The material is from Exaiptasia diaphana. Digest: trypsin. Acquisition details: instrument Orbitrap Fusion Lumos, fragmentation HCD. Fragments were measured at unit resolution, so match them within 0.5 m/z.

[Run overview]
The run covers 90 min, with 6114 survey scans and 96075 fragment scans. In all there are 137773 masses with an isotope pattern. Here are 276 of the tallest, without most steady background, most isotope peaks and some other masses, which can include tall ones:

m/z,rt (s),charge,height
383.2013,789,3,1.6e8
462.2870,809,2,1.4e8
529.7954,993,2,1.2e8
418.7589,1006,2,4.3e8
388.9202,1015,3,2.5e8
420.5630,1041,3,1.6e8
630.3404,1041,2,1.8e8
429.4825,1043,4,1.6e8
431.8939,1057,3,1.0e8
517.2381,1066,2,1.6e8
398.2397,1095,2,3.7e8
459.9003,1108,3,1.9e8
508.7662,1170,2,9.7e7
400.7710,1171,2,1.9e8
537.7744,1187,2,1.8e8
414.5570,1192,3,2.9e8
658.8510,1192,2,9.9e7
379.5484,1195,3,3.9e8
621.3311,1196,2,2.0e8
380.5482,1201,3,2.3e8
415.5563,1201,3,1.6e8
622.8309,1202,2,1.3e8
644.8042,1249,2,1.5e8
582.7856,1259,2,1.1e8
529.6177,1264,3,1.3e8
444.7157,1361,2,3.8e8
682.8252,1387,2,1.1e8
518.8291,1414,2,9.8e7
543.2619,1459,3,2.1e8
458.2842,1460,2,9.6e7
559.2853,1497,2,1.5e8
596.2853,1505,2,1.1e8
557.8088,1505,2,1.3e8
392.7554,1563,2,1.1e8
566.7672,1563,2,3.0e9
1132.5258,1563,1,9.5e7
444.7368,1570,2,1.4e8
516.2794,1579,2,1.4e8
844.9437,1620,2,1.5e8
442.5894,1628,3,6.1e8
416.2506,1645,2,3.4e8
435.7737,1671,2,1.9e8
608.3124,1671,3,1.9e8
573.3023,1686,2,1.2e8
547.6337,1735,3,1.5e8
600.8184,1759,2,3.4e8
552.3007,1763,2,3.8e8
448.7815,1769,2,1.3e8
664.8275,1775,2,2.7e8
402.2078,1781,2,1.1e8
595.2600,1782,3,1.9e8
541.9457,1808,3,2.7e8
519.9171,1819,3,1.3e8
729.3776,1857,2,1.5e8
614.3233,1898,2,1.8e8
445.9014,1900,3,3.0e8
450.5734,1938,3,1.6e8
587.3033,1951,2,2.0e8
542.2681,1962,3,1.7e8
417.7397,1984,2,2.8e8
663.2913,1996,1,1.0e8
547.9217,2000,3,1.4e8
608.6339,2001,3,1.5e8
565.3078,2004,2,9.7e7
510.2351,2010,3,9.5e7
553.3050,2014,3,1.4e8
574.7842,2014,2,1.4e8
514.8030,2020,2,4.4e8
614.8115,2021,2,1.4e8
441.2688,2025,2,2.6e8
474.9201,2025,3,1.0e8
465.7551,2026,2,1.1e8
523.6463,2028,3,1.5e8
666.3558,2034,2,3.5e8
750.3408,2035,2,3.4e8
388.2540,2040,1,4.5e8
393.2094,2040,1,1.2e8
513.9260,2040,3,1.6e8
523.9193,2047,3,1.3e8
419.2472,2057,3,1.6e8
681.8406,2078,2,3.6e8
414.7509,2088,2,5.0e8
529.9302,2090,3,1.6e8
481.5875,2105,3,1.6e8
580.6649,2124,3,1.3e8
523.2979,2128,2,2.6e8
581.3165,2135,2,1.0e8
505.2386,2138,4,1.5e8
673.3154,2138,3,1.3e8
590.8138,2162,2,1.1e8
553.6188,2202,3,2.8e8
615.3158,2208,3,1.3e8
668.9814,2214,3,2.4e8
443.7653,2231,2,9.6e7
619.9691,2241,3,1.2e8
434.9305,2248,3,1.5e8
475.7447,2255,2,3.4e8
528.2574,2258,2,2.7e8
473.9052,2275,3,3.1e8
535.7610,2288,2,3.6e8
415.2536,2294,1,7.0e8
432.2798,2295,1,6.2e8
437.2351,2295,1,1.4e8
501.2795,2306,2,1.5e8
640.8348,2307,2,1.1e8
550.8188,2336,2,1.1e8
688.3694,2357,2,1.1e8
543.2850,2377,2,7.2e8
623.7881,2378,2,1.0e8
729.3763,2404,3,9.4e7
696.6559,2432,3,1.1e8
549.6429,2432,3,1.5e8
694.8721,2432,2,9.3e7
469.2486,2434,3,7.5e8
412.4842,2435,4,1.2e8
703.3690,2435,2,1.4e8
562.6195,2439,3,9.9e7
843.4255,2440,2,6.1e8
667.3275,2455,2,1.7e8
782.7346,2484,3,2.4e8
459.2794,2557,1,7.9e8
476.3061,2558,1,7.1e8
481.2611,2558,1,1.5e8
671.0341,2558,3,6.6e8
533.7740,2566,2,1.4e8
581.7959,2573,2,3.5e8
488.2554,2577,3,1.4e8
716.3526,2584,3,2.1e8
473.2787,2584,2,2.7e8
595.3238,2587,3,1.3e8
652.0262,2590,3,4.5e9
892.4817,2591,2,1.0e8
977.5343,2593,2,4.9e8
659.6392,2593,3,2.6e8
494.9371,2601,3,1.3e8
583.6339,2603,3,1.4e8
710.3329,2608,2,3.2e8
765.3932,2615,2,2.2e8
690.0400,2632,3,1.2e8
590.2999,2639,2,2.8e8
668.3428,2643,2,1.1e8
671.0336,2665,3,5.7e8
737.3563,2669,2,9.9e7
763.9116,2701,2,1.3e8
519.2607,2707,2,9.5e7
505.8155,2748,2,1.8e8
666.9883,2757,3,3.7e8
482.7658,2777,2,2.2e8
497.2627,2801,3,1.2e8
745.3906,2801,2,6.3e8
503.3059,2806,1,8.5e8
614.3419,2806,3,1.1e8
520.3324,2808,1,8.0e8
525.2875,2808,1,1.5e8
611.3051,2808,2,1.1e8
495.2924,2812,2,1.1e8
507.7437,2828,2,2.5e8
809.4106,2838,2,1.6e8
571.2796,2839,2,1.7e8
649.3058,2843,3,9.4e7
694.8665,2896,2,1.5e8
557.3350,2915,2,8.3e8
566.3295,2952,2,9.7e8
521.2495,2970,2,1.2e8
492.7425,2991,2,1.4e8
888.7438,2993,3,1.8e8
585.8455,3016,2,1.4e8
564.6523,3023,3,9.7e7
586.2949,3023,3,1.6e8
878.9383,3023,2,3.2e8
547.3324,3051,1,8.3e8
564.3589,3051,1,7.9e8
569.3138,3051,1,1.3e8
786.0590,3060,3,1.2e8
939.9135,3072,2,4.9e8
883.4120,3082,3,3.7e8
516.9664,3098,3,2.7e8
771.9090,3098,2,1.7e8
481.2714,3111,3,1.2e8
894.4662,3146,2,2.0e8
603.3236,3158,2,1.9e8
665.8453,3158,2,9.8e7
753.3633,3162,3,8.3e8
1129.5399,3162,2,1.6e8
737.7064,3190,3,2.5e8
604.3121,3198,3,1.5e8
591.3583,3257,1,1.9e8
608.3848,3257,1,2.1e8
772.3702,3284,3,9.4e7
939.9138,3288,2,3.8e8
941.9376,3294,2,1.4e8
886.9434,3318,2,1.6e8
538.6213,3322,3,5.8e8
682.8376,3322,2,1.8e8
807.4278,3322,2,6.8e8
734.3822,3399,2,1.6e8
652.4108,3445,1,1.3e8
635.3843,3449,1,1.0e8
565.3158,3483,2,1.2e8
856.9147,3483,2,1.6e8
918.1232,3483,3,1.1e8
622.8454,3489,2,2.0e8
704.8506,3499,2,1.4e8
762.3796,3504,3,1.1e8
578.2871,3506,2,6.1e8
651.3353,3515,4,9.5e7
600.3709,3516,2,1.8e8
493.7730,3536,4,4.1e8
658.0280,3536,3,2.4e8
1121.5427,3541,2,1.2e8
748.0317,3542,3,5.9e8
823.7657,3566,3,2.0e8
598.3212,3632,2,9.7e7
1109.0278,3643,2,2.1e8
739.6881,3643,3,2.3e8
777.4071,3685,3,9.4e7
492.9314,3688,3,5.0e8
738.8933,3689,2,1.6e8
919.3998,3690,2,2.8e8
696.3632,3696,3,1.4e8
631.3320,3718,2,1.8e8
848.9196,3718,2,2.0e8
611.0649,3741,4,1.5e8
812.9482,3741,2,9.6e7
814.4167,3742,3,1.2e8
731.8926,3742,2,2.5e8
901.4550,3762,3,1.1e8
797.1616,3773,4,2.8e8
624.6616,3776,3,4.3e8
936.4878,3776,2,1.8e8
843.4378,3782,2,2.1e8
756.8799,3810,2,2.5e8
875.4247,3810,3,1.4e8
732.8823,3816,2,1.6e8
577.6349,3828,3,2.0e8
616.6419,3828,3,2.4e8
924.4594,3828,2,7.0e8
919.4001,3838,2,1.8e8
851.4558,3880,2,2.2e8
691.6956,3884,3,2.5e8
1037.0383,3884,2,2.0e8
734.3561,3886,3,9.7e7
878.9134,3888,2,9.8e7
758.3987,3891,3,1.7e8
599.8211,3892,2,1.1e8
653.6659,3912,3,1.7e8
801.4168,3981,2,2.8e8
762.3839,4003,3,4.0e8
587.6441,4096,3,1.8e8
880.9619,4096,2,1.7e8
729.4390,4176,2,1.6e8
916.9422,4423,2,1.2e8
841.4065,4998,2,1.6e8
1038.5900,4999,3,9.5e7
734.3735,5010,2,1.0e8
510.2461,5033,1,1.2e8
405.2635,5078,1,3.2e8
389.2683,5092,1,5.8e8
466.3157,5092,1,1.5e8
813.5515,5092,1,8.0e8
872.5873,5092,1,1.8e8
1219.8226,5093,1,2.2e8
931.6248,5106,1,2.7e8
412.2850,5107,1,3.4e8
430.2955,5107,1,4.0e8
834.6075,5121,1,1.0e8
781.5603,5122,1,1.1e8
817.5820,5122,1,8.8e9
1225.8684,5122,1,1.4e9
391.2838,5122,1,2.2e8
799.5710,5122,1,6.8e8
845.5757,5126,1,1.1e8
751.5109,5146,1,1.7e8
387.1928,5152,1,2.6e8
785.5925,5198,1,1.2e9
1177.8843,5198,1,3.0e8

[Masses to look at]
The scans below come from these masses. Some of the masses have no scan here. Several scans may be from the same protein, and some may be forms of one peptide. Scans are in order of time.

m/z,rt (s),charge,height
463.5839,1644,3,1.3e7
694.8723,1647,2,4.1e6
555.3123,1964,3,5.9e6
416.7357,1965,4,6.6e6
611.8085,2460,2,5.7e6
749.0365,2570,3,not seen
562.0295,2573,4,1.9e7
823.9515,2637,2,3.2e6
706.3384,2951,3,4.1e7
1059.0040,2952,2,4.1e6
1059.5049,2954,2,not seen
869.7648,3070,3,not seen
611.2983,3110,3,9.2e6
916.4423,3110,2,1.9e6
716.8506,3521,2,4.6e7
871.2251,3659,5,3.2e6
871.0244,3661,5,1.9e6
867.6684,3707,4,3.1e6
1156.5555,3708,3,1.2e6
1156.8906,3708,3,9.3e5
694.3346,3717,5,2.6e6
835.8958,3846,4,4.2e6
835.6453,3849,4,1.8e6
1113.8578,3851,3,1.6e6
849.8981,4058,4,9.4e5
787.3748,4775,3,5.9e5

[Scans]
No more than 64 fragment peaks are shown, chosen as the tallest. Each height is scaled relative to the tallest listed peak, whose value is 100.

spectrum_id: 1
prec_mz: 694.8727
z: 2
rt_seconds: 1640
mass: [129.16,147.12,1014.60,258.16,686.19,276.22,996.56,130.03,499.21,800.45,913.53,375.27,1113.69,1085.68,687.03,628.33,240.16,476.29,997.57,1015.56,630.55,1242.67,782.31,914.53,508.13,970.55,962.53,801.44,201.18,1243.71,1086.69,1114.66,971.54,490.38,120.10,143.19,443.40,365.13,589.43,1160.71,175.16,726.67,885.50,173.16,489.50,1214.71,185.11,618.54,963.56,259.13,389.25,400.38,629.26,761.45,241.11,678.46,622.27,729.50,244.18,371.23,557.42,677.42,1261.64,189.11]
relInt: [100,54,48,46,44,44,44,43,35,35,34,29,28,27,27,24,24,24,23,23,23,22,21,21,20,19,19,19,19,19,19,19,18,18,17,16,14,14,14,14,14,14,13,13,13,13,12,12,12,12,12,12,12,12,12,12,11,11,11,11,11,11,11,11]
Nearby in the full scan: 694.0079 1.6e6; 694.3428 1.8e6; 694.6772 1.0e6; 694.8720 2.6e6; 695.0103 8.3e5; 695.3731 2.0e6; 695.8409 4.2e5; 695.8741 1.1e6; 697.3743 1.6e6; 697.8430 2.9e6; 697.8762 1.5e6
Ions assigned: 147.12 y1, 276.22 y2, 375.27 y3, 476.29 y4, 589.43 y5, 761.45 y7, 630.55 y11++, 244.18 b2, 400.38 b3, 628.33 b5, 729.50 b6, 800.45 b7, 913.53 b8, 1014.60 b9, 1113.69 b10, 1242.67 b11, 129.16 y1-H2O, 258.16 y2-H2O, 996.56 b9-H2O, 885.50 a8, 1085.68 a10, 1214.71 a11, 686.19 prec-H2O++, 629.26 b5 iso1, 801.44 b7 iso1, 914.53 b8 iso1, 1015.56 b9 iso1, 1114.66 b10 iso1, 1243.71 b11 iso1
Suggested sequence: ENRLDTALTVEK
Confidence in the match: 99%

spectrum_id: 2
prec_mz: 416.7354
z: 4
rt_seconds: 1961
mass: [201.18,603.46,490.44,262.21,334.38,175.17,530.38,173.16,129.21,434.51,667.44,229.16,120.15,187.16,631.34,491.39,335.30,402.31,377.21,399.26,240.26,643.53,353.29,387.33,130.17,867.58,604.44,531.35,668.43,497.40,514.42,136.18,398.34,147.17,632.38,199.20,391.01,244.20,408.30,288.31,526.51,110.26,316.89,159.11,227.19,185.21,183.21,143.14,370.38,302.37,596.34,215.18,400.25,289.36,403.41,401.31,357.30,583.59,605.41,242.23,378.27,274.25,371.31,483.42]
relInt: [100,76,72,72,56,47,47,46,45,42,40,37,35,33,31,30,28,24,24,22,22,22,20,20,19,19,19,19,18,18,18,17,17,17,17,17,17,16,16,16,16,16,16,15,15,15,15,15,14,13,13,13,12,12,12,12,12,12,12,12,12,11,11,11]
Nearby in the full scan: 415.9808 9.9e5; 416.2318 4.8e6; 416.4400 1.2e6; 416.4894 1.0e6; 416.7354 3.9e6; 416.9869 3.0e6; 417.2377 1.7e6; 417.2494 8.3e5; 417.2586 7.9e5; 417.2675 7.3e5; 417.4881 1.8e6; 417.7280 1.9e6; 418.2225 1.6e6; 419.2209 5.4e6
Ions assigned: 175.17 y1, 402.31 y3, 530.38 y4, 667.44 y5, 334.38 y5++, 867.58 y7, 434.51 y7++, 526.51 y9++, 129.21 b2++, 370.38 b3, 399.26 b7++, 353.29 b3-NH3, 596.34 b5-NH3, 229.16 a2, 490.44 b9-H2O++ or y8++, 110.26 immonium H, 531.35 y4 iso1, 668.43 y5 iso1
Suggested sequence: QKLQDALSLHQLNR
Confidence in the match: 99%

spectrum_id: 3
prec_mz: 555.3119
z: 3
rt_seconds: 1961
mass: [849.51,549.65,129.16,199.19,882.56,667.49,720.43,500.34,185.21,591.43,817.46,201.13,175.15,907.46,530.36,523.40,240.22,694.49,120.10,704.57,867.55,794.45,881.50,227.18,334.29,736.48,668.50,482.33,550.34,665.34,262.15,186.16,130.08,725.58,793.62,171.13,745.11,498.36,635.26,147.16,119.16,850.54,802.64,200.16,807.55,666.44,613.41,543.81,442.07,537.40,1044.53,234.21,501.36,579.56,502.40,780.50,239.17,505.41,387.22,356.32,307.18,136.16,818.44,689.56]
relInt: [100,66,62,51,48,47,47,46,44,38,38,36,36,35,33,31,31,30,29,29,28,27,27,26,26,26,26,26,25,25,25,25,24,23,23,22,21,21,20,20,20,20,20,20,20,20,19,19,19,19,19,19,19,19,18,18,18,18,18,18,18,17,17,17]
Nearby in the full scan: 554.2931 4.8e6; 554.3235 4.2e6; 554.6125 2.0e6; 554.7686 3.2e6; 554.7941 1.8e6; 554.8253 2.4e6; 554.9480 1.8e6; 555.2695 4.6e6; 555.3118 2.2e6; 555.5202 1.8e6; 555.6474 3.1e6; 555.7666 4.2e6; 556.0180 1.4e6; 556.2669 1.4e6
Same neutral mass as scan 2, in a different charge state and at about the same time. Shared peaks include that scan's b2++, y1, y4, y5 and y7.
Ions assigned: 175.15 y1, 530.36 y4, 667.49 y5, 780.50 y6, 867.55 y7, 704.57 y12++, 129.16 b2++, 498.36 b4, 613.41 b5, 307.18 b5++, 239.17 b2-H2O, 240.22 b2-NH3, 736.48 b13-H2O++, 549.65 prec-H2O+++, 668.50 y5 iso1
Suggested sequence: QKLQDALSLHQLNR
Confidence in the match: 99%

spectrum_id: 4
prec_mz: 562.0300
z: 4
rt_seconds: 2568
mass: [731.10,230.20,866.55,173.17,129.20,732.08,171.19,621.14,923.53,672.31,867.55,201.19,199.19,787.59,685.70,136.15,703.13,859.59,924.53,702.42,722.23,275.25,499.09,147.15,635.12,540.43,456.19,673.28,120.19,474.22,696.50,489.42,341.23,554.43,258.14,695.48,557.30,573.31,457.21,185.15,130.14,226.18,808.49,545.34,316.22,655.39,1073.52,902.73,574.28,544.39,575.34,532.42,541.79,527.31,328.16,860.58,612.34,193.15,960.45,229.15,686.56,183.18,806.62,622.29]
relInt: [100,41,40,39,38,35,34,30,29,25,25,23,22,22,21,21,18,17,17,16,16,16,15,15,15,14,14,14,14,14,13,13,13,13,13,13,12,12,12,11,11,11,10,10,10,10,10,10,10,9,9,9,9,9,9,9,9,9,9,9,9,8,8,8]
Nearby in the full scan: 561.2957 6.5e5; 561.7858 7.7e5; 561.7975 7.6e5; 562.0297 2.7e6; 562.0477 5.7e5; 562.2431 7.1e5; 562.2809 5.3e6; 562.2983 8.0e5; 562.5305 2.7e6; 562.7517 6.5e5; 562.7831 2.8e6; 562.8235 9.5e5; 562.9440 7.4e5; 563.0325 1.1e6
Ions assigned: 147.15 y1, 275.25 y2, 859.59 y8, 621.14 y11++, 702.42 y12++, 731.10 y13++, 787.59 y14++, 902.73 y16++, 1073.52 y19++, 199.19 b2, 328.16 b3, 557.30 b5, 672.31 b6, 129.20 y1-H2O, 171.19 a2, 554.43 y5-H2O or y10-H2O++, 136.15 immonium Y, 673.28 b6 iso1, 860.58 y8 iso1
Suggested sequence: VVENDDLGYDEHSAEALIKK
Confidence in the match: 99%

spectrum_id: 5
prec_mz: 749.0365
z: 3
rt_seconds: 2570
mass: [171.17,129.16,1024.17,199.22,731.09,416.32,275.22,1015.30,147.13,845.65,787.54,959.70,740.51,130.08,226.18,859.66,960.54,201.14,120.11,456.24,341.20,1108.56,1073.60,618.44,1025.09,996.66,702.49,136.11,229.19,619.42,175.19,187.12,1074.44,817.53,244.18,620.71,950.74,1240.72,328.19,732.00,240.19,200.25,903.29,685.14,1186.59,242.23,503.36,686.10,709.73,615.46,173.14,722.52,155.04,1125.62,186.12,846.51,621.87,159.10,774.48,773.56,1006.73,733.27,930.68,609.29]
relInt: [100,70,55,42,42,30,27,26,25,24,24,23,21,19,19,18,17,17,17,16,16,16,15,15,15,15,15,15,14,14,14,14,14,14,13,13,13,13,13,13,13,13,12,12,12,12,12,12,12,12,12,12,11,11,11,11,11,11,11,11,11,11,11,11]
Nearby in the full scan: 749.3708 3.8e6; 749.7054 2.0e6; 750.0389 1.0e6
Same neutral mass as scan 4, in a different charge state and at about the same time. Shared peaks include that scan's b3, y1, y2, y8, y12++, y13++, y14++ and y19++.
Ions assigned: 147.13 y1, 275.22 y2, 859.66 y8, 996.66 y9, 1125.62 y10, 1240.72 y11, 702.49 y12++, 731.09 y13++, 787.54 y14++, 959.70 y17++, 1024.17 y18++, 1073.60 y19++, 199.22 b2, 328.19 b3, 129.16 y1-H2O, 171.17 a2, 136.11 immonium Y
Suggested sequence: VVENDDLGYDEHSAEALIKK
Confidence in the match: 99%

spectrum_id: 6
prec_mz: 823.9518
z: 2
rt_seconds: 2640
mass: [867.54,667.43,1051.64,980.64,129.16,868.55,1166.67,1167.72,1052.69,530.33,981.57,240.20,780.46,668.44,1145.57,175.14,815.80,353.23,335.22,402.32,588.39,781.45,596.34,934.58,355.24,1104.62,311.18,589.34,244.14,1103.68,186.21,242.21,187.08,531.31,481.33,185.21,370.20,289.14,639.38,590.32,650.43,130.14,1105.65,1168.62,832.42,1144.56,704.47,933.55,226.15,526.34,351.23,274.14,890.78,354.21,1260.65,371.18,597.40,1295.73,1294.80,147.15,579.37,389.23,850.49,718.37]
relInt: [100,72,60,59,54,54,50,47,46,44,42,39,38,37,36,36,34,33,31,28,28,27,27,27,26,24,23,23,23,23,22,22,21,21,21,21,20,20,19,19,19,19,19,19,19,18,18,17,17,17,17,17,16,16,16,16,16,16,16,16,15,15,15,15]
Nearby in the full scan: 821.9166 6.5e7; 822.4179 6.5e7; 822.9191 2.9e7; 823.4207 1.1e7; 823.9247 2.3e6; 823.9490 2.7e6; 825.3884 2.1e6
Relative to scan 2, the neutral mass is about 17.02 Da lighter. The peaks in common include that scan's y1, y3, y4, y7 and y9++. Moved by the same mass: that scan's b3 to 353.23.
Ions assigned: 175.14 y1, 289.14 y2, 402.32 y3, 530.33 y4, 867.54 y7, 980.64 y8, 1051.64 y9, 526.34 y9++, 1166.67 y10, 1294.80 y11, 704.47 y12++, 240.20 b2, 353.23 b3, 481.33 b4, 596.34 b5, 335.22 b3-H2O, 579.37 b5-NH3, 639.38 a6, 650.43 y5-NH3 or b6-NH3, 667.43 y5 or b6, 780.46 y6 or b7, 850.49 b8-NH3 or y7-NH3, 815.80 prec-NH3++, 868.55 y7 iso1, 981.57 y8 iso1, 1052.69 y9 iso1, 1295.73 y11 iso1
Suggested sequence: [Gln->pyro-Glu]-QKLQDALSLHQLNR
Confidence in the match: 99%

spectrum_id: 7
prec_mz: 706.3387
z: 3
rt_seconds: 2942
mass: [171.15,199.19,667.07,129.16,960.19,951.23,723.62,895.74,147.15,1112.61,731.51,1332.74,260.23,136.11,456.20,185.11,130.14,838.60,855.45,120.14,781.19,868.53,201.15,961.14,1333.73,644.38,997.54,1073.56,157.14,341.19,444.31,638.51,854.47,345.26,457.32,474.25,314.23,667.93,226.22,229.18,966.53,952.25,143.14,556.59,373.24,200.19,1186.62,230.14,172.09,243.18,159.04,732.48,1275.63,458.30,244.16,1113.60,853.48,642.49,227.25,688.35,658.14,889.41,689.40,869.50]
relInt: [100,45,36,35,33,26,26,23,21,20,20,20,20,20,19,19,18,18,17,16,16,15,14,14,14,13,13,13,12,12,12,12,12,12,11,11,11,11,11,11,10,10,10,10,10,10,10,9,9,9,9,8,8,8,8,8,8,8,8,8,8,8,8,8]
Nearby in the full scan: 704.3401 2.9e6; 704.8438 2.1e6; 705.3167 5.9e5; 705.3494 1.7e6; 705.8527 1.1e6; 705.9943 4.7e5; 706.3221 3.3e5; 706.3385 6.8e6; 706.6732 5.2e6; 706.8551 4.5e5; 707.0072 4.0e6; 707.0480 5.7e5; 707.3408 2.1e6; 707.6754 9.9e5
Against scan 5, this peptide measures about 128.09 Da lighter. The peaks in common include scan 5's b2 and y1. Moved by the same mass, divided by the ion's charge: scan 5's y8 to 731.51 (y7 here), y9 to 868.53 (y8 here), y10 to 997.54 (y9 here), y11 to 1112.61 (y10 here), y12++ to 638.51 (y11++ here).
Ions assigned: 147.15 y1, 260.23 y2, 373.24 y3, 444.31 y4, 644.38 y6, 731.51 y7, 868.53 y8, 997.54 y9, 1112.61 y10, 1275.63 y11, 638.51 y11++, 1332.74 y12, 667.07 y12++, 723.62 y13++, 781.19 y14++, 838.60 y15++, 895.74 y16++, 960.19 y17++, 199.19 b2, 129.16 y1-H2O, 243.18 y2-NH3, 171.15 a2, 136.11 immonium Y, 732.48 y7 iso1, 869.50 y8 iso1, 1113.60 y10 iso1, 1333.73 y12 iso1
Suggested sequence: VVENDDLGYDEHSAEALIK
Confidence in the match: 99%

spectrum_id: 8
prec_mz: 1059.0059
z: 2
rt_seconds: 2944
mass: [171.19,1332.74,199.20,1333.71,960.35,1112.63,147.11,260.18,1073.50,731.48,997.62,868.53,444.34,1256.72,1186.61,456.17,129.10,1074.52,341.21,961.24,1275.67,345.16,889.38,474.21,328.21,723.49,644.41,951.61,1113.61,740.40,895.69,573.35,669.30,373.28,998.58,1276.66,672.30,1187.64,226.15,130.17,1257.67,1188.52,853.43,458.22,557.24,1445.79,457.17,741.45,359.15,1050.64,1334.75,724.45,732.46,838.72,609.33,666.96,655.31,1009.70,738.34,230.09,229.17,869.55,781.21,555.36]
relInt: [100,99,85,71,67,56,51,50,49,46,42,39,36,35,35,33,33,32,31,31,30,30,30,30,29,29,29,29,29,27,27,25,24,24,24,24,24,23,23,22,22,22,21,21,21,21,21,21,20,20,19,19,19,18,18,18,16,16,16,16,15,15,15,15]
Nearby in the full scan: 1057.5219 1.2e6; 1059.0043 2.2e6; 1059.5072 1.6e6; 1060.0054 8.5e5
Same neutral mass as scan 7, at another charge and at about the same time. Shared peaks include scan 7's y11, y12, y12++, y13++, y14++, y15++, y16++ and y17++.
Ions assigned: 147.11 y1, 260.18 y2, 373.28 y3, 444.34 y4, 573.35 y5, 644.41 y6, 731.48 y7, 868.53 y8, 997.62 y9, 1112.63 y10, 1275.67 y11, 1332.74 y12, 666.96 y12++, 1445.79 y13, 723.49 y13++, 781.21 y14++, 838.72 y15++, 895.69 y16++, 960.35 y17++, 1009.70 y18++, 199.20 b2, 328.21 b3, 557.24 b5, 672.30 b6, 129.10 y1-H2O, 555.36 y5-H2O, 655.31 b6-NH3, 171.19 a2, 732.46 y7 iso1, 869.55 y8 iso1, 998.58 y9 iso1, 1113.61 y10 iso1, 1276.66 y11 iso1, 1333.71 y12 iso1
Suggested sequence: VVENDDLGYDEHSAEALIK
Confidence in the match: 99%

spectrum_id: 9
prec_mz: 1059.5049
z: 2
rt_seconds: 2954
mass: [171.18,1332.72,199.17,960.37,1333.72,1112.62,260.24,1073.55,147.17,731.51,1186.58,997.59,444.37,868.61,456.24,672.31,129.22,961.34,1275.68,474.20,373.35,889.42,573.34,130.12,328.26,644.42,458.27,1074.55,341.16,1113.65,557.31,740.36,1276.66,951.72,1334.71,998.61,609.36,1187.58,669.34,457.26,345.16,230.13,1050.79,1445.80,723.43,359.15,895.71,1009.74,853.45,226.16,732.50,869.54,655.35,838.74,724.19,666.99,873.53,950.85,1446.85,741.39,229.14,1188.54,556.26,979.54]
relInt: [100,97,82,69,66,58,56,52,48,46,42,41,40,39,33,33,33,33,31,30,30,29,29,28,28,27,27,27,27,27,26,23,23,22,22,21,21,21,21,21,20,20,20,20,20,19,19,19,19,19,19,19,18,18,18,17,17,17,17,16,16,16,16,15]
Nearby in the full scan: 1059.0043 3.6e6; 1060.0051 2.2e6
Ions assigned: 147.17 y1, 260.24 y2, 373.35 y3, 444.37 y4, 573.34 y5, 644.42 y6, 731.51 y7, 868.61 y8, 997.59 y9, 1112.62 y10, 1275.68 y11, 1332.72 y12, 666.99 y12++, 1445.80 y13, 723.43 y13++, 838.74 y15++, 895.71 y16++, 960.37 y17++, 1009.74 y18++, 199.17 b2, 328.26 b3, 557.31 b5, 672.31 b6, 129.22 y1-H2O, 979.54 y9-H2O, 655.35 b6-NH3, 171.18 a2, 732.50 y7 iso1, 869.54 y8 iso1, 998.61 y9 iso1, 1113.65 y10 iso1, 1276.66 y11 iso1, 1333.72 y12 iso1, 1446.85 y13 iso1
Suggested sequence: VVENDDLGYDEHSAEALIK isolated at M+1
Confidence in the match: 99%

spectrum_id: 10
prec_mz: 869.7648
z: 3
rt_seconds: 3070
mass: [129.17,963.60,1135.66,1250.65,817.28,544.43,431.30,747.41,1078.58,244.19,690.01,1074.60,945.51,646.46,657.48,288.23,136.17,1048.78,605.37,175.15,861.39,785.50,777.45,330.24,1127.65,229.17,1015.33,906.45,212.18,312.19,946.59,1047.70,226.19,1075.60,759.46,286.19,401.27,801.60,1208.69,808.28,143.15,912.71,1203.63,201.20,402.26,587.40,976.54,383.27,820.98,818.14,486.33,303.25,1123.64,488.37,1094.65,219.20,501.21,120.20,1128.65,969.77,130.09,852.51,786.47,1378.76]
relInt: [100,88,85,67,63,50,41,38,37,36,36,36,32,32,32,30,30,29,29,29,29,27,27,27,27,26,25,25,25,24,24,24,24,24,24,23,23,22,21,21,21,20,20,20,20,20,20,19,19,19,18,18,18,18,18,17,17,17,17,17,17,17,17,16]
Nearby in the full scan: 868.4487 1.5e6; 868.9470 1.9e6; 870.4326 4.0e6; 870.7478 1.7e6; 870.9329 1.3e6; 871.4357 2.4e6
Ions assigned: 175.15 y1, 303.25 y2, 431.30 y3, 544.43 y4, 657.48 y5, 785.50 y6, 945.51 y7, 1074.60 y8, 1203.63 y9, 229.17 b2, 330.24 b3, 401.27 b4, 286.19 y2-NH3, 1094.65 y18-H2O++, 312.19 b3-H2O, 383.27 b4-H2O, 201.20 a2, 587.40 a6, 486.33 b9++ or a5, 786.47 y6 iso1, 946.59 y7 iso1, 1075.60 y8 iso1
Suggested sequence: LDTALTVEKGM[Oxidation]DLEEC[Carbamidomethyl]QIIQQR isolated at M+1
Confidence in the match: 99%

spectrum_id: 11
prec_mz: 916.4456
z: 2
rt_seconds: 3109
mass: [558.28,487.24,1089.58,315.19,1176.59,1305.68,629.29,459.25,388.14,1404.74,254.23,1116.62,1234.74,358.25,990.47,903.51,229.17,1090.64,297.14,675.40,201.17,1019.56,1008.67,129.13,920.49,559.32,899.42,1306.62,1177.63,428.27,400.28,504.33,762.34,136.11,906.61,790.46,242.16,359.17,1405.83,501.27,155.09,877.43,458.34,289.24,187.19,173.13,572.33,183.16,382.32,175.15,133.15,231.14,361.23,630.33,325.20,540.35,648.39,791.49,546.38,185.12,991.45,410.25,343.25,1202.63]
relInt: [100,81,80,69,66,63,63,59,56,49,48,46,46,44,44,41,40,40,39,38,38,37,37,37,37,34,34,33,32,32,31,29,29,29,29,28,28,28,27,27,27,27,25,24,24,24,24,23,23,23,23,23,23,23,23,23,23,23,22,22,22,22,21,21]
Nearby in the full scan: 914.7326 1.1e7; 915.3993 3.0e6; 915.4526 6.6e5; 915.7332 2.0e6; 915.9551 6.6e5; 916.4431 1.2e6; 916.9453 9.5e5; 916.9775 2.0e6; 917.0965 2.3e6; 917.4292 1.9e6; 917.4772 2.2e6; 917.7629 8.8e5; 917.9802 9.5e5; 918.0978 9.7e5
Ions assigned: 175.15 y1, 289.24 y2, 546.38 y4, 675.40 y5, 790.46 y6, 903.51 y7, 1089.58 y8, 1176.59 y9, 1305.68 y10, 1404.74 y11, 201.17 b2, 315.19 b3, 428.27 b4, 183.16 b2-H2O, 297.14 b3-H2O, 410.25 b4-H2O, 173.13 a2, 400.28 a4 or y3-H2O, 1090.64 y8 iso1, 1177.63 y9 iso1, 1306.62 y10 iso1, 1405.83 y11 iso1
Suggested sequence: EANIVESWIDEKENR
Confidence in the match: 99%

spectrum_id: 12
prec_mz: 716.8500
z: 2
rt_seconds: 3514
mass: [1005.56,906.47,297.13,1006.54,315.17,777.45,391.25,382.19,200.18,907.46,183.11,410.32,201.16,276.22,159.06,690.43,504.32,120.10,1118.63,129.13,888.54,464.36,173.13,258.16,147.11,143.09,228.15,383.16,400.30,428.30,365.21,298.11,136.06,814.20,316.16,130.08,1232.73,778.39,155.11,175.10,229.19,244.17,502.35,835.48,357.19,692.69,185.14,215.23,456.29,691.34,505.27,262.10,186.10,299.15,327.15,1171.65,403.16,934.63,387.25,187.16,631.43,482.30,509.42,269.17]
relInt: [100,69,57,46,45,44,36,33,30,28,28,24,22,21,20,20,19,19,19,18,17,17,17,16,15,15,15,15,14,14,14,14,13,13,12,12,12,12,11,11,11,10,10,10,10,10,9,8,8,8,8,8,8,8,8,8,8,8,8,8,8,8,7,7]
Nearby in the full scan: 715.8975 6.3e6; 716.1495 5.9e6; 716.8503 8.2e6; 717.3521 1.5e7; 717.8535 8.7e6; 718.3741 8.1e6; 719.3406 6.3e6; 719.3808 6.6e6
Compared with scan 11, the neutral mass is about 399.19 Da lighter. Recurring here: that scan's b2, b3 and b4. Shifted by that mass: scan 11's y4 to 147.11 (y1 here), y5 to 276.22 (y2 here), y6 to 391.25 (y3 here), y7 to 504.32 (y4 here), y8 to 690.43 (y5 here).
Ions assigned: 147.11 y1, 276.22 y2, 391.25 y3, 504.32 y4, 690.43 y5, 777.45 y6, 906.47 y7, 1005.56 y8, 1118.63 y9, 1232.73 y10, 201.16 b2, 315.17 b3, 428.30 b4, 129.13 y1-H2O, 258.16 y2-H2O, 183.11 b2-H2O, 297.13 b3-H2O, 410.32 b4-H2O, 509.42 b5-H2O, 173.13 a2, 400.30 a4, 159.06 immonium W, 505.27 y4 iso1, 691.34 y5 iso1, 778.39 y6 iso1, 907.46 y7 iso1, 1006.54 y8 iso1
Suggested sequence: EANIVESWIDEK
Confidence in the match: 99%

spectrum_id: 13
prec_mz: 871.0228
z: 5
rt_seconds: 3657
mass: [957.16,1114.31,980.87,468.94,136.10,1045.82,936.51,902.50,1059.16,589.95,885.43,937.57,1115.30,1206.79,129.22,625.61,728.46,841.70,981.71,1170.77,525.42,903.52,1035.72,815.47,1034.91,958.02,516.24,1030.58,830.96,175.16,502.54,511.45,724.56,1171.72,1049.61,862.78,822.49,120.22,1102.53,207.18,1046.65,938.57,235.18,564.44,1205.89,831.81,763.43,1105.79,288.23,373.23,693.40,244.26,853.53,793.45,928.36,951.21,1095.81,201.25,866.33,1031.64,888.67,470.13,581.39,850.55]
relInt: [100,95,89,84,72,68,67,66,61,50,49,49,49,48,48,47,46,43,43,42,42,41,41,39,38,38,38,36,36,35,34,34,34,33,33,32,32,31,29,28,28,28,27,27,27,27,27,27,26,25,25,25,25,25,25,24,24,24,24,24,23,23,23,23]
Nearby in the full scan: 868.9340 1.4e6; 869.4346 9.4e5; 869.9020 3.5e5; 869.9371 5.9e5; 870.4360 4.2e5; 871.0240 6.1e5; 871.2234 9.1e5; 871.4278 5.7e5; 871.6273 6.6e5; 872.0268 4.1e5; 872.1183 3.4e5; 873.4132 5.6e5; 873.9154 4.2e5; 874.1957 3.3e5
Ions assigned: 175.16 y1, 502.54 y4, 728.46 y6, 815.47 y7, 902.50 y8, 1030.58 y9, 888.67 y16++, 1045.82 y19++, 1114.31 y20++, 1170.77 y21++, 1205.89 y22++, 957.16 y26+++, 980.87 y27+++, 564.44 b5, 693.40 b6, 822.49 b7, 936.51 b8, 468.94 b8++, 1049.61 b9, 525.42 b9++, 589.95 b10++, 625.61 b11++, 850.55 b15++, 136.10 immonium Y, 903.52 y8 iso1, 937.57 b8 iso1, 1031.64 y9 iso1
Suggested sequence: KHQAVEENIEAYASEIQALHSQVDTLGDEDKSSPEVVER
Confidence in the match: 99%

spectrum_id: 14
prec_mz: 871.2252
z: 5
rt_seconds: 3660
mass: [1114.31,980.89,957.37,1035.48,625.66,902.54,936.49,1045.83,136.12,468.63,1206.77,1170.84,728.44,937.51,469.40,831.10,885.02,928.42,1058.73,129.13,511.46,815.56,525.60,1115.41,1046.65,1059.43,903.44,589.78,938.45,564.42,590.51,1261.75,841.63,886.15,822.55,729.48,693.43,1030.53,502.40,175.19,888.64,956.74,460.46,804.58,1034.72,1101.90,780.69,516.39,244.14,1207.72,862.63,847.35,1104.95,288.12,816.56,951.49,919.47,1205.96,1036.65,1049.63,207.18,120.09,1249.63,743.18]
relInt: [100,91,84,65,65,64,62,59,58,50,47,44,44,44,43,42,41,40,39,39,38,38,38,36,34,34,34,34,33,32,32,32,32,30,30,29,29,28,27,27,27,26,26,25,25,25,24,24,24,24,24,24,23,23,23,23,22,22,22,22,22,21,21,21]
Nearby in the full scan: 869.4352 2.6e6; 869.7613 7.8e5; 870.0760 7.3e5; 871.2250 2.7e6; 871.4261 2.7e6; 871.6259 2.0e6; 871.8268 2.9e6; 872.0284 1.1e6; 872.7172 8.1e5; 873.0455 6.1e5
Ions assigned: 175.19 y1, 502.40 y4, 728.44 y6, 815.56 y7, 902.54 y8, 1030.53 y9, 831.10 y15++, 888.64 y16++, 1045.83 y19++, 1114.31 y20++, 1170.84 y21++, 1205.96 y22++, 847.35 y23+++, 885.02 y24+++, 980.89 y27+++, 1058.73 y29+++, 1101.90 y30+++, 564.42 b5, 693.43 b6, 822.55 b7, 936.49 b8, 1049.63 b9, 525.60 b9++, 589.78 b10++, 1249.63 b11, 625.66 b11++, 919.47 b8-NH3, 804.58 y22+++ or b7-H2O, 136.12 immonium Y, 816.56 y7 iso1, 903.44 y8 iso1, 937.51 b8 iso1
Suggested sequence: KHQAVEENIEAYASEIQALHSQVDTLGDEDKSSPEVVER isolated at M+1
Confidence in the match: 98%

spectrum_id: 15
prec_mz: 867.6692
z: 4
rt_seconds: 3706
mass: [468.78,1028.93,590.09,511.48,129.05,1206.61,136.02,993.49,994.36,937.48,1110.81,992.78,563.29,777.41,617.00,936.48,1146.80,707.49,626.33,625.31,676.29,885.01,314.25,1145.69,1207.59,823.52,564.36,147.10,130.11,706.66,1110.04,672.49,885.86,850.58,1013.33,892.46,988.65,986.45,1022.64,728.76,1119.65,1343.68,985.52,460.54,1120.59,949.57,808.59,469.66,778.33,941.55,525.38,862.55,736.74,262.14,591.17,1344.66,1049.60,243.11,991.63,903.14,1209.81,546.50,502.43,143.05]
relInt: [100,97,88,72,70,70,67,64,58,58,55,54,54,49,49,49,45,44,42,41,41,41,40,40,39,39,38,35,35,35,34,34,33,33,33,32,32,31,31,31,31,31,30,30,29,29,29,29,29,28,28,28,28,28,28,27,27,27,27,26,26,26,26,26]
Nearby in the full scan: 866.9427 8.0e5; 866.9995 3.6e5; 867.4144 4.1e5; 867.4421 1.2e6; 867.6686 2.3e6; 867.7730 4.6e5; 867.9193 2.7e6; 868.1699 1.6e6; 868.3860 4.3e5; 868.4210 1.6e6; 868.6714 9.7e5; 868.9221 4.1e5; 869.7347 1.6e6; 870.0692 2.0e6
Against scan 13, this peptide measures about 883.43 Da lighter. Recurring here: scan 13's b8, b8++, b9, b9++, b11++ and b15++. Moved by the same mass, divided by the ion's charge: scan 13's y9 to 147.10 (y1 here), y20++ to 672.49 (y12++ here).
Ions assigned: 147.10 y1, 262.14 y2, 563.29 y5, 676.29 y6, 777.41 y7, 892.46 y8, 991.63 y9, 1119.65 y10, 1206.61 y11, 1343.68 y12, 672.49 y12++, 885.01 y16++, 949.57 y17++, 1028.93 y19++, 1110.04 y20++, 1145.69 y21++, 936.48 b8, 468.78 b8++, 1049.60 b9, 525.38 b9++, 625.31 b11++, 850.58 b15++, 136.02 immonium Y, 778.33 y7 iso1, 1207.59 y11 iso1, 1344.66 y12 iso1
Suggested sequence: KHQAVEENIEAYASEIQALHSQVDTLGDEDK
Confidence in the match: 99%

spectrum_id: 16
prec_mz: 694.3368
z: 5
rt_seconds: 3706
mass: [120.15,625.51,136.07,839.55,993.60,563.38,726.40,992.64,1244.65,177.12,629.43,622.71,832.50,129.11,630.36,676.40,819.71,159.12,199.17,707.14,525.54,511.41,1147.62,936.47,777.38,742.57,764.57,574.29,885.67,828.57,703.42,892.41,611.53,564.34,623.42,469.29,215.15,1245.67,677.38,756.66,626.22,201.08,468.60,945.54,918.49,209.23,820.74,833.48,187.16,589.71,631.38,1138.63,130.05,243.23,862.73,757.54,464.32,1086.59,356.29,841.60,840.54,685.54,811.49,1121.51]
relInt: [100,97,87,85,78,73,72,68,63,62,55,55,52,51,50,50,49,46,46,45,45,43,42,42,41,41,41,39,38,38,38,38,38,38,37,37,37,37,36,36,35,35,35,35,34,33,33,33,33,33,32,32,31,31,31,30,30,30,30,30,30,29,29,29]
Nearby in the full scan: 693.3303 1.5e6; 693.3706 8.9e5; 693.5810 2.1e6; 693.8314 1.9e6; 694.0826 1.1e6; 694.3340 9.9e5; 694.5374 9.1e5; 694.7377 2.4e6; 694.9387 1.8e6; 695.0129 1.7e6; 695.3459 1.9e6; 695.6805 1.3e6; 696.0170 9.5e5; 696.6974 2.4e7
The same neutral mass as scan 15, at another charge and at about the same time. The peaks in common include scan 15's b8, b9++, b11++, y5, y6, y7 and y8.
Ions assigned: 563.38 y5, 676.40 y6, 777.38 y7, 892.41 y8, 828.57 y15++, 936.47 b8, 525.54 b9++, 625.51 b11++, 707.14 b12++, 742.57 b13++, 129.11 y1-H2O, 841.60 b15-H2O++, 136.07 immonium Y
Suggested sequence: KHQAVEENIEAYASEIQALHSQVDTLGDEDK
Confidence in the match: 90%

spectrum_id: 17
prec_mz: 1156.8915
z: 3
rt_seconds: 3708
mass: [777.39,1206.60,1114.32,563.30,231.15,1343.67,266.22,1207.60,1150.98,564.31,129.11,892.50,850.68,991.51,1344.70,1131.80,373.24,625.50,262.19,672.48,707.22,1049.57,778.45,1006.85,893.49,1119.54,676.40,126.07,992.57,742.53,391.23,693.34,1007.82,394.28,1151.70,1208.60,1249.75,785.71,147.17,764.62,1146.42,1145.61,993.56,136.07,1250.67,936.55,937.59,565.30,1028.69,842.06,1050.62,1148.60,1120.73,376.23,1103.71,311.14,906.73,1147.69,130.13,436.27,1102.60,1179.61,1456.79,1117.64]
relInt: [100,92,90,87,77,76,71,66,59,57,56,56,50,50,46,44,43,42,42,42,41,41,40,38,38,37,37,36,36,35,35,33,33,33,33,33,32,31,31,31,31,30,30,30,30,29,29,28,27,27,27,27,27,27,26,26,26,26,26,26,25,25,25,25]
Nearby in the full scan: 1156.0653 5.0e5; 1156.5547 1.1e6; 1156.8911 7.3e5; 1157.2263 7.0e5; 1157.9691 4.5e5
Ions assigned: 147.17 y1, 262.19 y2, 391.23 y3, 563.30 y5, 676.40 y6, 777.39 y7, 892.50 y8, 991.51 y9, 1119.54 y10, 1206.60 y11, 1343.67 y12, 672.48 y12++, 1456.79 y13, 1028.69 y19++, 1145.61 y21++, 266.22 b2, 394.28 b3, 693.34 b6, 936.55 b8, 1049.57 b9, 1249.75 b11, 625.50 b11++, 742.53 b13++, 850.68 b15++, 1006.85 b18++, 1131.80 b20++, 129.11 y1-H2O, 376.23 b3-H2O, 1150.98 prec-H2O+++, 136.07 immonium Y, 778.45 y7 iso1, 893.49 y8 iso1, 992.57 y9 iso1, 1050.62 b9 iso1, 1120.73 y10 iso1, 1207.60 y11 iso1, 1250.67 b11 iso1, 1344.70 y12 iso1
Suggested sequence: KHQAVEENIEAYASEIQALHSQVDTLGDEDK isolated at M+1
Confidence in the match: 98%

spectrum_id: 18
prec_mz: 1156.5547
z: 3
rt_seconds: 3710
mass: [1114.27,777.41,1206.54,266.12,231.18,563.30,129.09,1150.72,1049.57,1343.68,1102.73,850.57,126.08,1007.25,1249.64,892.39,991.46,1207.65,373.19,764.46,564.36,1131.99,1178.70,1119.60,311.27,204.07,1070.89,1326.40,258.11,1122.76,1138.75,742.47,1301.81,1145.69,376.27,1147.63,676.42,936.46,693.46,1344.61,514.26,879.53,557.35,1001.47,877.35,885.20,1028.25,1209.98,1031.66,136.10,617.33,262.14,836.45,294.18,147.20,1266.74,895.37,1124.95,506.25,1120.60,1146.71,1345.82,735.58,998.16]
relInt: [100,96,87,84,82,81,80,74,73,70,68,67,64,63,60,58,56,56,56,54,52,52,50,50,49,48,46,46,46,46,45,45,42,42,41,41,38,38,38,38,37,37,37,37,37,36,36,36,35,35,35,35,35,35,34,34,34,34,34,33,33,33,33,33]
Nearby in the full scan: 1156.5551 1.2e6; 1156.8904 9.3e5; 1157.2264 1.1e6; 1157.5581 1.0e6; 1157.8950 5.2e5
The same neutral mass as scan 16, in a different charge state and at about the same time. Recurring here: that scan's b8, b13++, y5, y6, y7 and y8.
Ions assigned: 147.20 y1, 262.14 y2, 506.25 y4, 563.30 y5, 676.42 y6, 777.41 y7, 892.39 y8, 991.46 y9, 1119.60 y10, 1206.54 y11, 1343.68 y12, 885.20 y16++, 1145.69 y21++, 1209.98 y22++, 1266.74 y23++, 266.12 b2, 693.46 b6, 936.46 b8, 1049.57 b9, 1178.70 b10, 1249.64 b11, 742.47 b13++, 850.57 b15++, 129.09 y1-H2O, 376.27 b3-H2O, 1150.72 prec-H2O+++, 136.10 immonium Y, 1120.60 y10 iso1, 1207.65 y11 iso1, 1344.61 y12 iso1
Suggested sequence: KHQAVEENIEAYASEIQALHSQVDTLGDEDK
Confidence in the match: 99%

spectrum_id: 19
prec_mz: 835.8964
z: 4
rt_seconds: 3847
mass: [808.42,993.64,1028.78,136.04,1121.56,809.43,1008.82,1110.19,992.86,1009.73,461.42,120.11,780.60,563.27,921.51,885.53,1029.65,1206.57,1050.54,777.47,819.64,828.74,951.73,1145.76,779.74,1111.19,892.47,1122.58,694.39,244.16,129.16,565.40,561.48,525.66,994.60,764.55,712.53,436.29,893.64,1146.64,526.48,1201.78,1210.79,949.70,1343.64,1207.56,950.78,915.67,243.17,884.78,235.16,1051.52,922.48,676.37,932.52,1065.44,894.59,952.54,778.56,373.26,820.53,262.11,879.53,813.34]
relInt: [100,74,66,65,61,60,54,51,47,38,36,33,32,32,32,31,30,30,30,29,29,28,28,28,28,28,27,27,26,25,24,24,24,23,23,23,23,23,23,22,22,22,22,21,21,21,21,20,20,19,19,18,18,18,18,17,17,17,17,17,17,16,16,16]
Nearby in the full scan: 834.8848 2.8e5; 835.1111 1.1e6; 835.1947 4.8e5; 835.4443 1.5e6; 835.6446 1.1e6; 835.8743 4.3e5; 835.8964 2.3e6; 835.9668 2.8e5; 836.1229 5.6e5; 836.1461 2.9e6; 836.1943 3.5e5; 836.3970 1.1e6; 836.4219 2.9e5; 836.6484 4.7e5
Ions assigned: 262.11 y2, 563.27 y5, 676.37 y6, 777.47 y7, 892.47 y8, 1206.57 y11, 1343.64 y12, 828.74 y15++, 949.70 y17++, 992.86 y18++, 1028.78 y19++, 1110.19 y20++, 1145.76 y21++, 436.29 b4, 565.40 b5, 694.39 b6, 808.42 b7, 921.51 b8, 461.42 b8++, 1050.54 b9, 1121.56 b10, 561.48 b10++, 1065.44 b29+++, 129.16 y1-H2O, 244.16 y2-H2O, 373.26 y3-H2O, 136.04 immonium Y, 778.56 y7 iso1, 809.43 b7 iso1, 922.48 b8 iso1, 1051.52 b9 iso1, 1122.58 b10 iso1, 1207.56 y11 iso1
Suggested sequence: HQAVEENIEAYASEIQALHSQVDTLGDEDK isolated at M+1
Confidence in the match: 99%

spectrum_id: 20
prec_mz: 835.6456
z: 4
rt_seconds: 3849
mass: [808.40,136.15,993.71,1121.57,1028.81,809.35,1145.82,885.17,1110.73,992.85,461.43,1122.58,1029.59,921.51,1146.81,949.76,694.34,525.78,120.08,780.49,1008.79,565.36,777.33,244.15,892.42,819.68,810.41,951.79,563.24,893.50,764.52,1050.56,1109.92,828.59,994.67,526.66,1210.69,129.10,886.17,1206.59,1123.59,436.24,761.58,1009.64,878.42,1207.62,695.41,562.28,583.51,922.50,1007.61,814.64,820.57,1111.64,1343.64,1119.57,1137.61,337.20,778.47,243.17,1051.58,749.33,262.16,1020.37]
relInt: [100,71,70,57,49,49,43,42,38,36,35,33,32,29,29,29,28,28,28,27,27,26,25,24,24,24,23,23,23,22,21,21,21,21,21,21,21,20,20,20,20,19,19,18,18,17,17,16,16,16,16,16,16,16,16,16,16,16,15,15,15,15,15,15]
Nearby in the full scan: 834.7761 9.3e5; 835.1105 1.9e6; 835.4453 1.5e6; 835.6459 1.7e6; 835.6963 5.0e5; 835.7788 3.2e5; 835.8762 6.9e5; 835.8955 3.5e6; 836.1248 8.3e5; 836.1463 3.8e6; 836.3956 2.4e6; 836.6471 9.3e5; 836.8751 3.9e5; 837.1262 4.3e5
Against scan 18, this peptide measures about 128.09 Da lighter. Shared peaks include scan 18's y5, y7, y8, y10, y11, y12, y16++ and y21++. Moved by the same mass: that scan's b6 to 565.36 (b5 here), b8 to 808.40 (b7 here), b9 to 921.51 (b8 here), b10 to 1050.56 (b9 here), b11 to 1121.57 (b10 here).
Ions assigned: 262.16 y2, 563.24 y5, 777.33 y7, 892.42 y8, 1119.57 y10, 1206.59 y11, 1343.64 y12, 828.59 y15++, 885.17 y16++, 949.76 y17++, 992.85 y18++, 1028.81 y19++, 1109.92 y20++, 1145.82 y21++, 337.20 b3, 436.24 b4, 565.36 b5, 694.34 b6, 808.40 b7, 921.51 b8, 461.43 b8++, 1050.56 b9, 525.78 b9++, 1121.57 b10, 129.10 y1-H2O, 244.15 y2-H2O, 136.15 immonium Y, 695.41 b6 iso1, 778.47 y7 iso1, 809.35 b7 iso1, 922.50 b8 iso1, 1051.58 b9 iso1, 1122.58 b10 iso1, 1207.62 y11 iso1
Suggested sequence: HQAVEENIEAYASEIQALHSQVDTLGDEDK
Confidence in the match: 99%

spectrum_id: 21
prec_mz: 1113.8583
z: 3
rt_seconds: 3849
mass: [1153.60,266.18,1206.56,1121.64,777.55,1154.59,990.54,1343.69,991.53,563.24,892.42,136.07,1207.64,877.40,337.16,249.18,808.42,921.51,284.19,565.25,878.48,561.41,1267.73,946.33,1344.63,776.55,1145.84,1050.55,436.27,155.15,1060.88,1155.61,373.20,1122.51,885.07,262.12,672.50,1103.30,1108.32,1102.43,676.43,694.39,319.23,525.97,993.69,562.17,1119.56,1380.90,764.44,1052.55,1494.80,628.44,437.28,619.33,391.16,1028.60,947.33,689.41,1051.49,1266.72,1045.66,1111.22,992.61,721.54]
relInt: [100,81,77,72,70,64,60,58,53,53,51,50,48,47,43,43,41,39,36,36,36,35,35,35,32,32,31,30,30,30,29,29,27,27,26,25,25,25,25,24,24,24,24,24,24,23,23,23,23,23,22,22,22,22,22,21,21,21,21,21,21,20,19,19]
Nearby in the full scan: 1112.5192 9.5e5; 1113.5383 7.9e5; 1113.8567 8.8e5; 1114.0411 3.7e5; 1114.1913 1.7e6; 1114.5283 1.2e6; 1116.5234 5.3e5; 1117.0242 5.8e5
The same neutral mass as scan 20, in a different charge state and at about the same time. Shared peaks include scan 20's y7, y8, y10, y11, y12, y16++, y19++ and y21++.
Ions assigned: 262.12 y2, 391.16 y3, 563.24 y5, 676.43 y6, 777.55 y7, 892.42 y8, 991.53 y9, 1119.56 y10, 1206.56 y11, 1343.69 y12, 672.50 y12++, 885.07 y16++, 1028.60 y19++, 1145.84 y21++, 266.18 b2, 337.16 b3, 436.27 b4, 565.25 b5, 694.39 b6, 808.42 b7, 921.51 b8, 1050.55 b9, 525.97 b9++, 1121.64 b10, 561.41 b10++, 1111.22 b20++, 373.20 y3-H2O, 249.18 b2-NH3, 319.23 b3-H2O, 764.44 y14++ or y21+++, 1266.72 y23++ or b11-H2O, 136.07 immonium Y, 992.61 y9 iso1, 1051.49 b9 iso1, 1122.51 b10 iso1, 1207.64 y11 iso1, 1344.63 y12 iso1
Suggested sequence: HQAVEENIEAYASEIQALHSQVDTLGDEDK
Confidence in the match: 99%

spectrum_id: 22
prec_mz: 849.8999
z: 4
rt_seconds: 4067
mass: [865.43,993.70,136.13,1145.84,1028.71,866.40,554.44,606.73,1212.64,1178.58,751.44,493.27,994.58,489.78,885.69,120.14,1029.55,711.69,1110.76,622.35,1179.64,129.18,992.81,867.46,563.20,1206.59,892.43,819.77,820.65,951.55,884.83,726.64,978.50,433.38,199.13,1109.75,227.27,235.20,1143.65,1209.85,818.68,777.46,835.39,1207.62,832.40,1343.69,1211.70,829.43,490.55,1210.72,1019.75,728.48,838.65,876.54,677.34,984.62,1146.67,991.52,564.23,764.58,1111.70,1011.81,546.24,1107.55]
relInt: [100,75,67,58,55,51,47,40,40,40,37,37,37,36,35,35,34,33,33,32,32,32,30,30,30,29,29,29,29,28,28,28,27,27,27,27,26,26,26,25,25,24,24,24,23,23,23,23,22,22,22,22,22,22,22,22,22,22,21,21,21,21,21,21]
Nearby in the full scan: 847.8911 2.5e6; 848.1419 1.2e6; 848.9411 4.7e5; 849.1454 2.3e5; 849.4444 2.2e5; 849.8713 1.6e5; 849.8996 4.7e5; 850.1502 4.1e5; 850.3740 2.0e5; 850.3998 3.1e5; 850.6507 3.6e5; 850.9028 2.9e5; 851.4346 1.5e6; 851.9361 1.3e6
Relative to scan 20, the neutral mass is about 57.02 Da heavier. Recurring here: scan 20's y7, y8, y11, y12, y16++, y18++, y19++ and y21++. Shifted by that mass: scan 20's b4 to 493.27, b5 to 622.35, b6 to 751.44, b7 to 865.43, b8 to 978.50.
Ions assigned: 563.20 y5, 777.46 y7, 892.43 y8, 991.52 y9, 1206.59 y11, 1343.69 y12, 764.58 y14++, 884.83 y16++, 992.81 y18++, 1028.71 y19++, 1145.84 y21++, 493.27 b4, 622.35 b5, 751.44 b6, 865.43 b7, 433.38 b7++, 978.50 b8, 489.78 b8++, 1107.55 b9, 554.44 b9++, 1178.58 b10, 129.18 y1-H2O, 546.24 y5-NH3, 136.13 immonium Y, 866.40 b7 iso1, 1179.64 b10 iso1, 1207.62 y11 iso1
Suggested sequence: H[Carbamidomethyl]QAVEENIEAYASEIQALHSQVDTLGDEDK
Confidence in the match: 50%
Also possible: [Carbamidomethyl]-HQAVEENIEAYASEIQALHSQVDTLGDEDK (prob. 15%)
The doubt is over which residue is modified.

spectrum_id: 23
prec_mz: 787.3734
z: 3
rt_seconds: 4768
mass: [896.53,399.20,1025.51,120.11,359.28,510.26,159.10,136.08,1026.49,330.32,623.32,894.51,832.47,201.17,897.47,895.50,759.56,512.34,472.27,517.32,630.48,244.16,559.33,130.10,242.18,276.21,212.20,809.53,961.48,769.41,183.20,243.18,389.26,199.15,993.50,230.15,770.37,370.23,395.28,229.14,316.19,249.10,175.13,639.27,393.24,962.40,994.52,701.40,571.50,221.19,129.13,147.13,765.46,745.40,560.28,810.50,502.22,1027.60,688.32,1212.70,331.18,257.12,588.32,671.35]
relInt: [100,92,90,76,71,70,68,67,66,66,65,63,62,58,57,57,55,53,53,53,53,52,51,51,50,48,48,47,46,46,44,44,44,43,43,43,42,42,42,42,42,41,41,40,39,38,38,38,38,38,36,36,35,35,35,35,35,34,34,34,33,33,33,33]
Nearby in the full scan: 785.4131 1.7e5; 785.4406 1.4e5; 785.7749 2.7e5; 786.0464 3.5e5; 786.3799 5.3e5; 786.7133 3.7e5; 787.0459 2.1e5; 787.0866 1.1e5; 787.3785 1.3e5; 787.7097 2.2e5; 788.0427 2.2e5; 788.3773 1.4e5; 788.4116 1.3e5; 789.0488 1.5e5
Ions assigned: 147.13 y1, 395.28 y3, 510.26 y4, 623.32 y5, 809.53 y6, 896.53 y7, 1025.51 y8, 242.18 b2, 370.23 b3, 517.32 b4, 630.48 b5, 701.40 b6, 993.50 b8, 129.13 y1-H2O, 120.11 immonium F, 136.08 immonium Y, 159.10 immonium W, 897.47 y7 iso1, 1026.49 y8 iso1
Suggested sequence: LQQFIAEYNDIESWLDM[Oxidation]TK
Confidence in the match: 99%

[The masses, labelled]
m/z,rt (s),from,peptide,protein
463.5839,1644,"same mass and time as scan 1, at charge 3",ENRLDTALTVEK,Spectrin beta chain (A0A913X4F3)
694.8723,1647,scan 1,ENRLDTALTVEK,Spectrin beta chain (A0A913X4F3)
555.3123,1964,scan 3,QKLQDALSLHQLNR,Spectrin beta chain (A0A913X4F3)
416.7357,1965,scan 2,QKLQDALSLHQLNR,Spectrin beta chain (A0A913X4F3)
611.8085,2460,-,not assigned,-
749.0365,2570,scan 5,VVENDDLGYDEHSAEALIKK,Spectrin beta chain (A0A913X4F3)
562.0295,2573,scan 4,VVENDDLGYDEHSAEALIKK,Spectrin beta chain (A0A913X4F3)
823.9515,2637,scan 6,[Gln->pyro-Glu]-QKLQDALSLHQLNR,Spectrin beta chain (A0A913X4F3)
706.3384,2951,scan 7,VVENDDLGYDEHSAEALIK,Spectrin beta chain (A0A913X4F3)
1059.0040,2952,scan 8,VVENDDLGYDEHSAEALIK,Spectrin beta chain (A0A913X4F3)
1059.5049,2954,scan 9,VVENDDLGYDEHSAEALIK isolated at M+1,Spectrin beta chain (A0A913X4F3)
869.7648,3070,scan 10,LDTALTVEKGM[Oxidation]DLEEC[Carbamidomethyl]QIIQQR isolated at M+1,Spectrin beta chain (A0A913X4F3)
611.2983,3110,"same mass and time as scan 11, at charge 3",EANIVESWIDEKENR,Spectrin beta chain (A0A913X4F3)
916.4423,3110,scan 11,EANIVESWIDEKENR,Spectrin beta chain (A0A913X4F3)
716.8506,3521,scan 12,EANIVESWIDEK,Spectrin beta chain (A0A913X4F3)
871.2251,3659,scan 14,KHQAVEENIEAYASEIQALHSQVDTLGDEDKSSPEVVER isolated at M+1,Spectrin beta chain (A0A913X4F3)
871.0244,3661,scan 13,KHQAVEENIEAYASEIQALHSQVDTLGDEDKSSPEVVER,Spectrin beta chain (A0A913X4F3)
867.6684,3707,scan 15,KHQAVEENIEAYASEIQALHSQVDTLGDEDK,Spectrin beta chain (A0A913X4F3)
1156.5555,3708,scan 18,KHQAVEENIEAYASEIQALHSQVDTLGDEDK,Spectrin beta chain (A0A913X4F3)
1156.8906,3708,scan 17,KHQAVEENIEAYASEIQALHSQVDTLGDEDK isolated at M+1,Spectrin beta chain (A0A913X4F3)
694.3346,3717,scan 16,KHQAVEENIEAYASEIQALHSQVDTLGDEDK,Spectrin beta chain (A0A913X4F3)
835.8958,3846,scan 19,HQAVEENIEAYASEIQALHSQVDTLGDEDK isolated at M+1,Spectrin beta chain (A0A913X4F3)
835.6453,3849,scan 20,HQAVEENIEAYASEIQALHSQVDTLGDEDK,Spectrin beta chain (A0A913X4F3)
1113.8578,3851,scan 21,HQAVEENIEAYASEIQALHSQVDTLGDEDK,Spectrin beta chain (A0A913X4F3)
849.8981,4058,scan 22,H[Carbamidomethyl]QAVEENIEAYASEIQALHSQVDTLGDEDK (uncertain),"Spectrin beta chain (A0A913X4F3), if the peptide is right"
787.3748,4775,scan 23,LQQFIAEYNDIESWLDM[Oxidation]TK,Spectrin beta chain (A0A913X4F3)

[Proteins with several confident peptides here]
- Scans 1, 2, 3, 4, 5, 6, 7, 8, 9, 10, 11, 12, 13, 14, 15, 16, 17, 18, 19, 20, 21 and 23: 11 peptides of Spectrin beta chain (A0A913X4F3). These scans cover residues 784-802, 804-861 and 881-931 of its 2353 residues. Scan 22 may belong here too.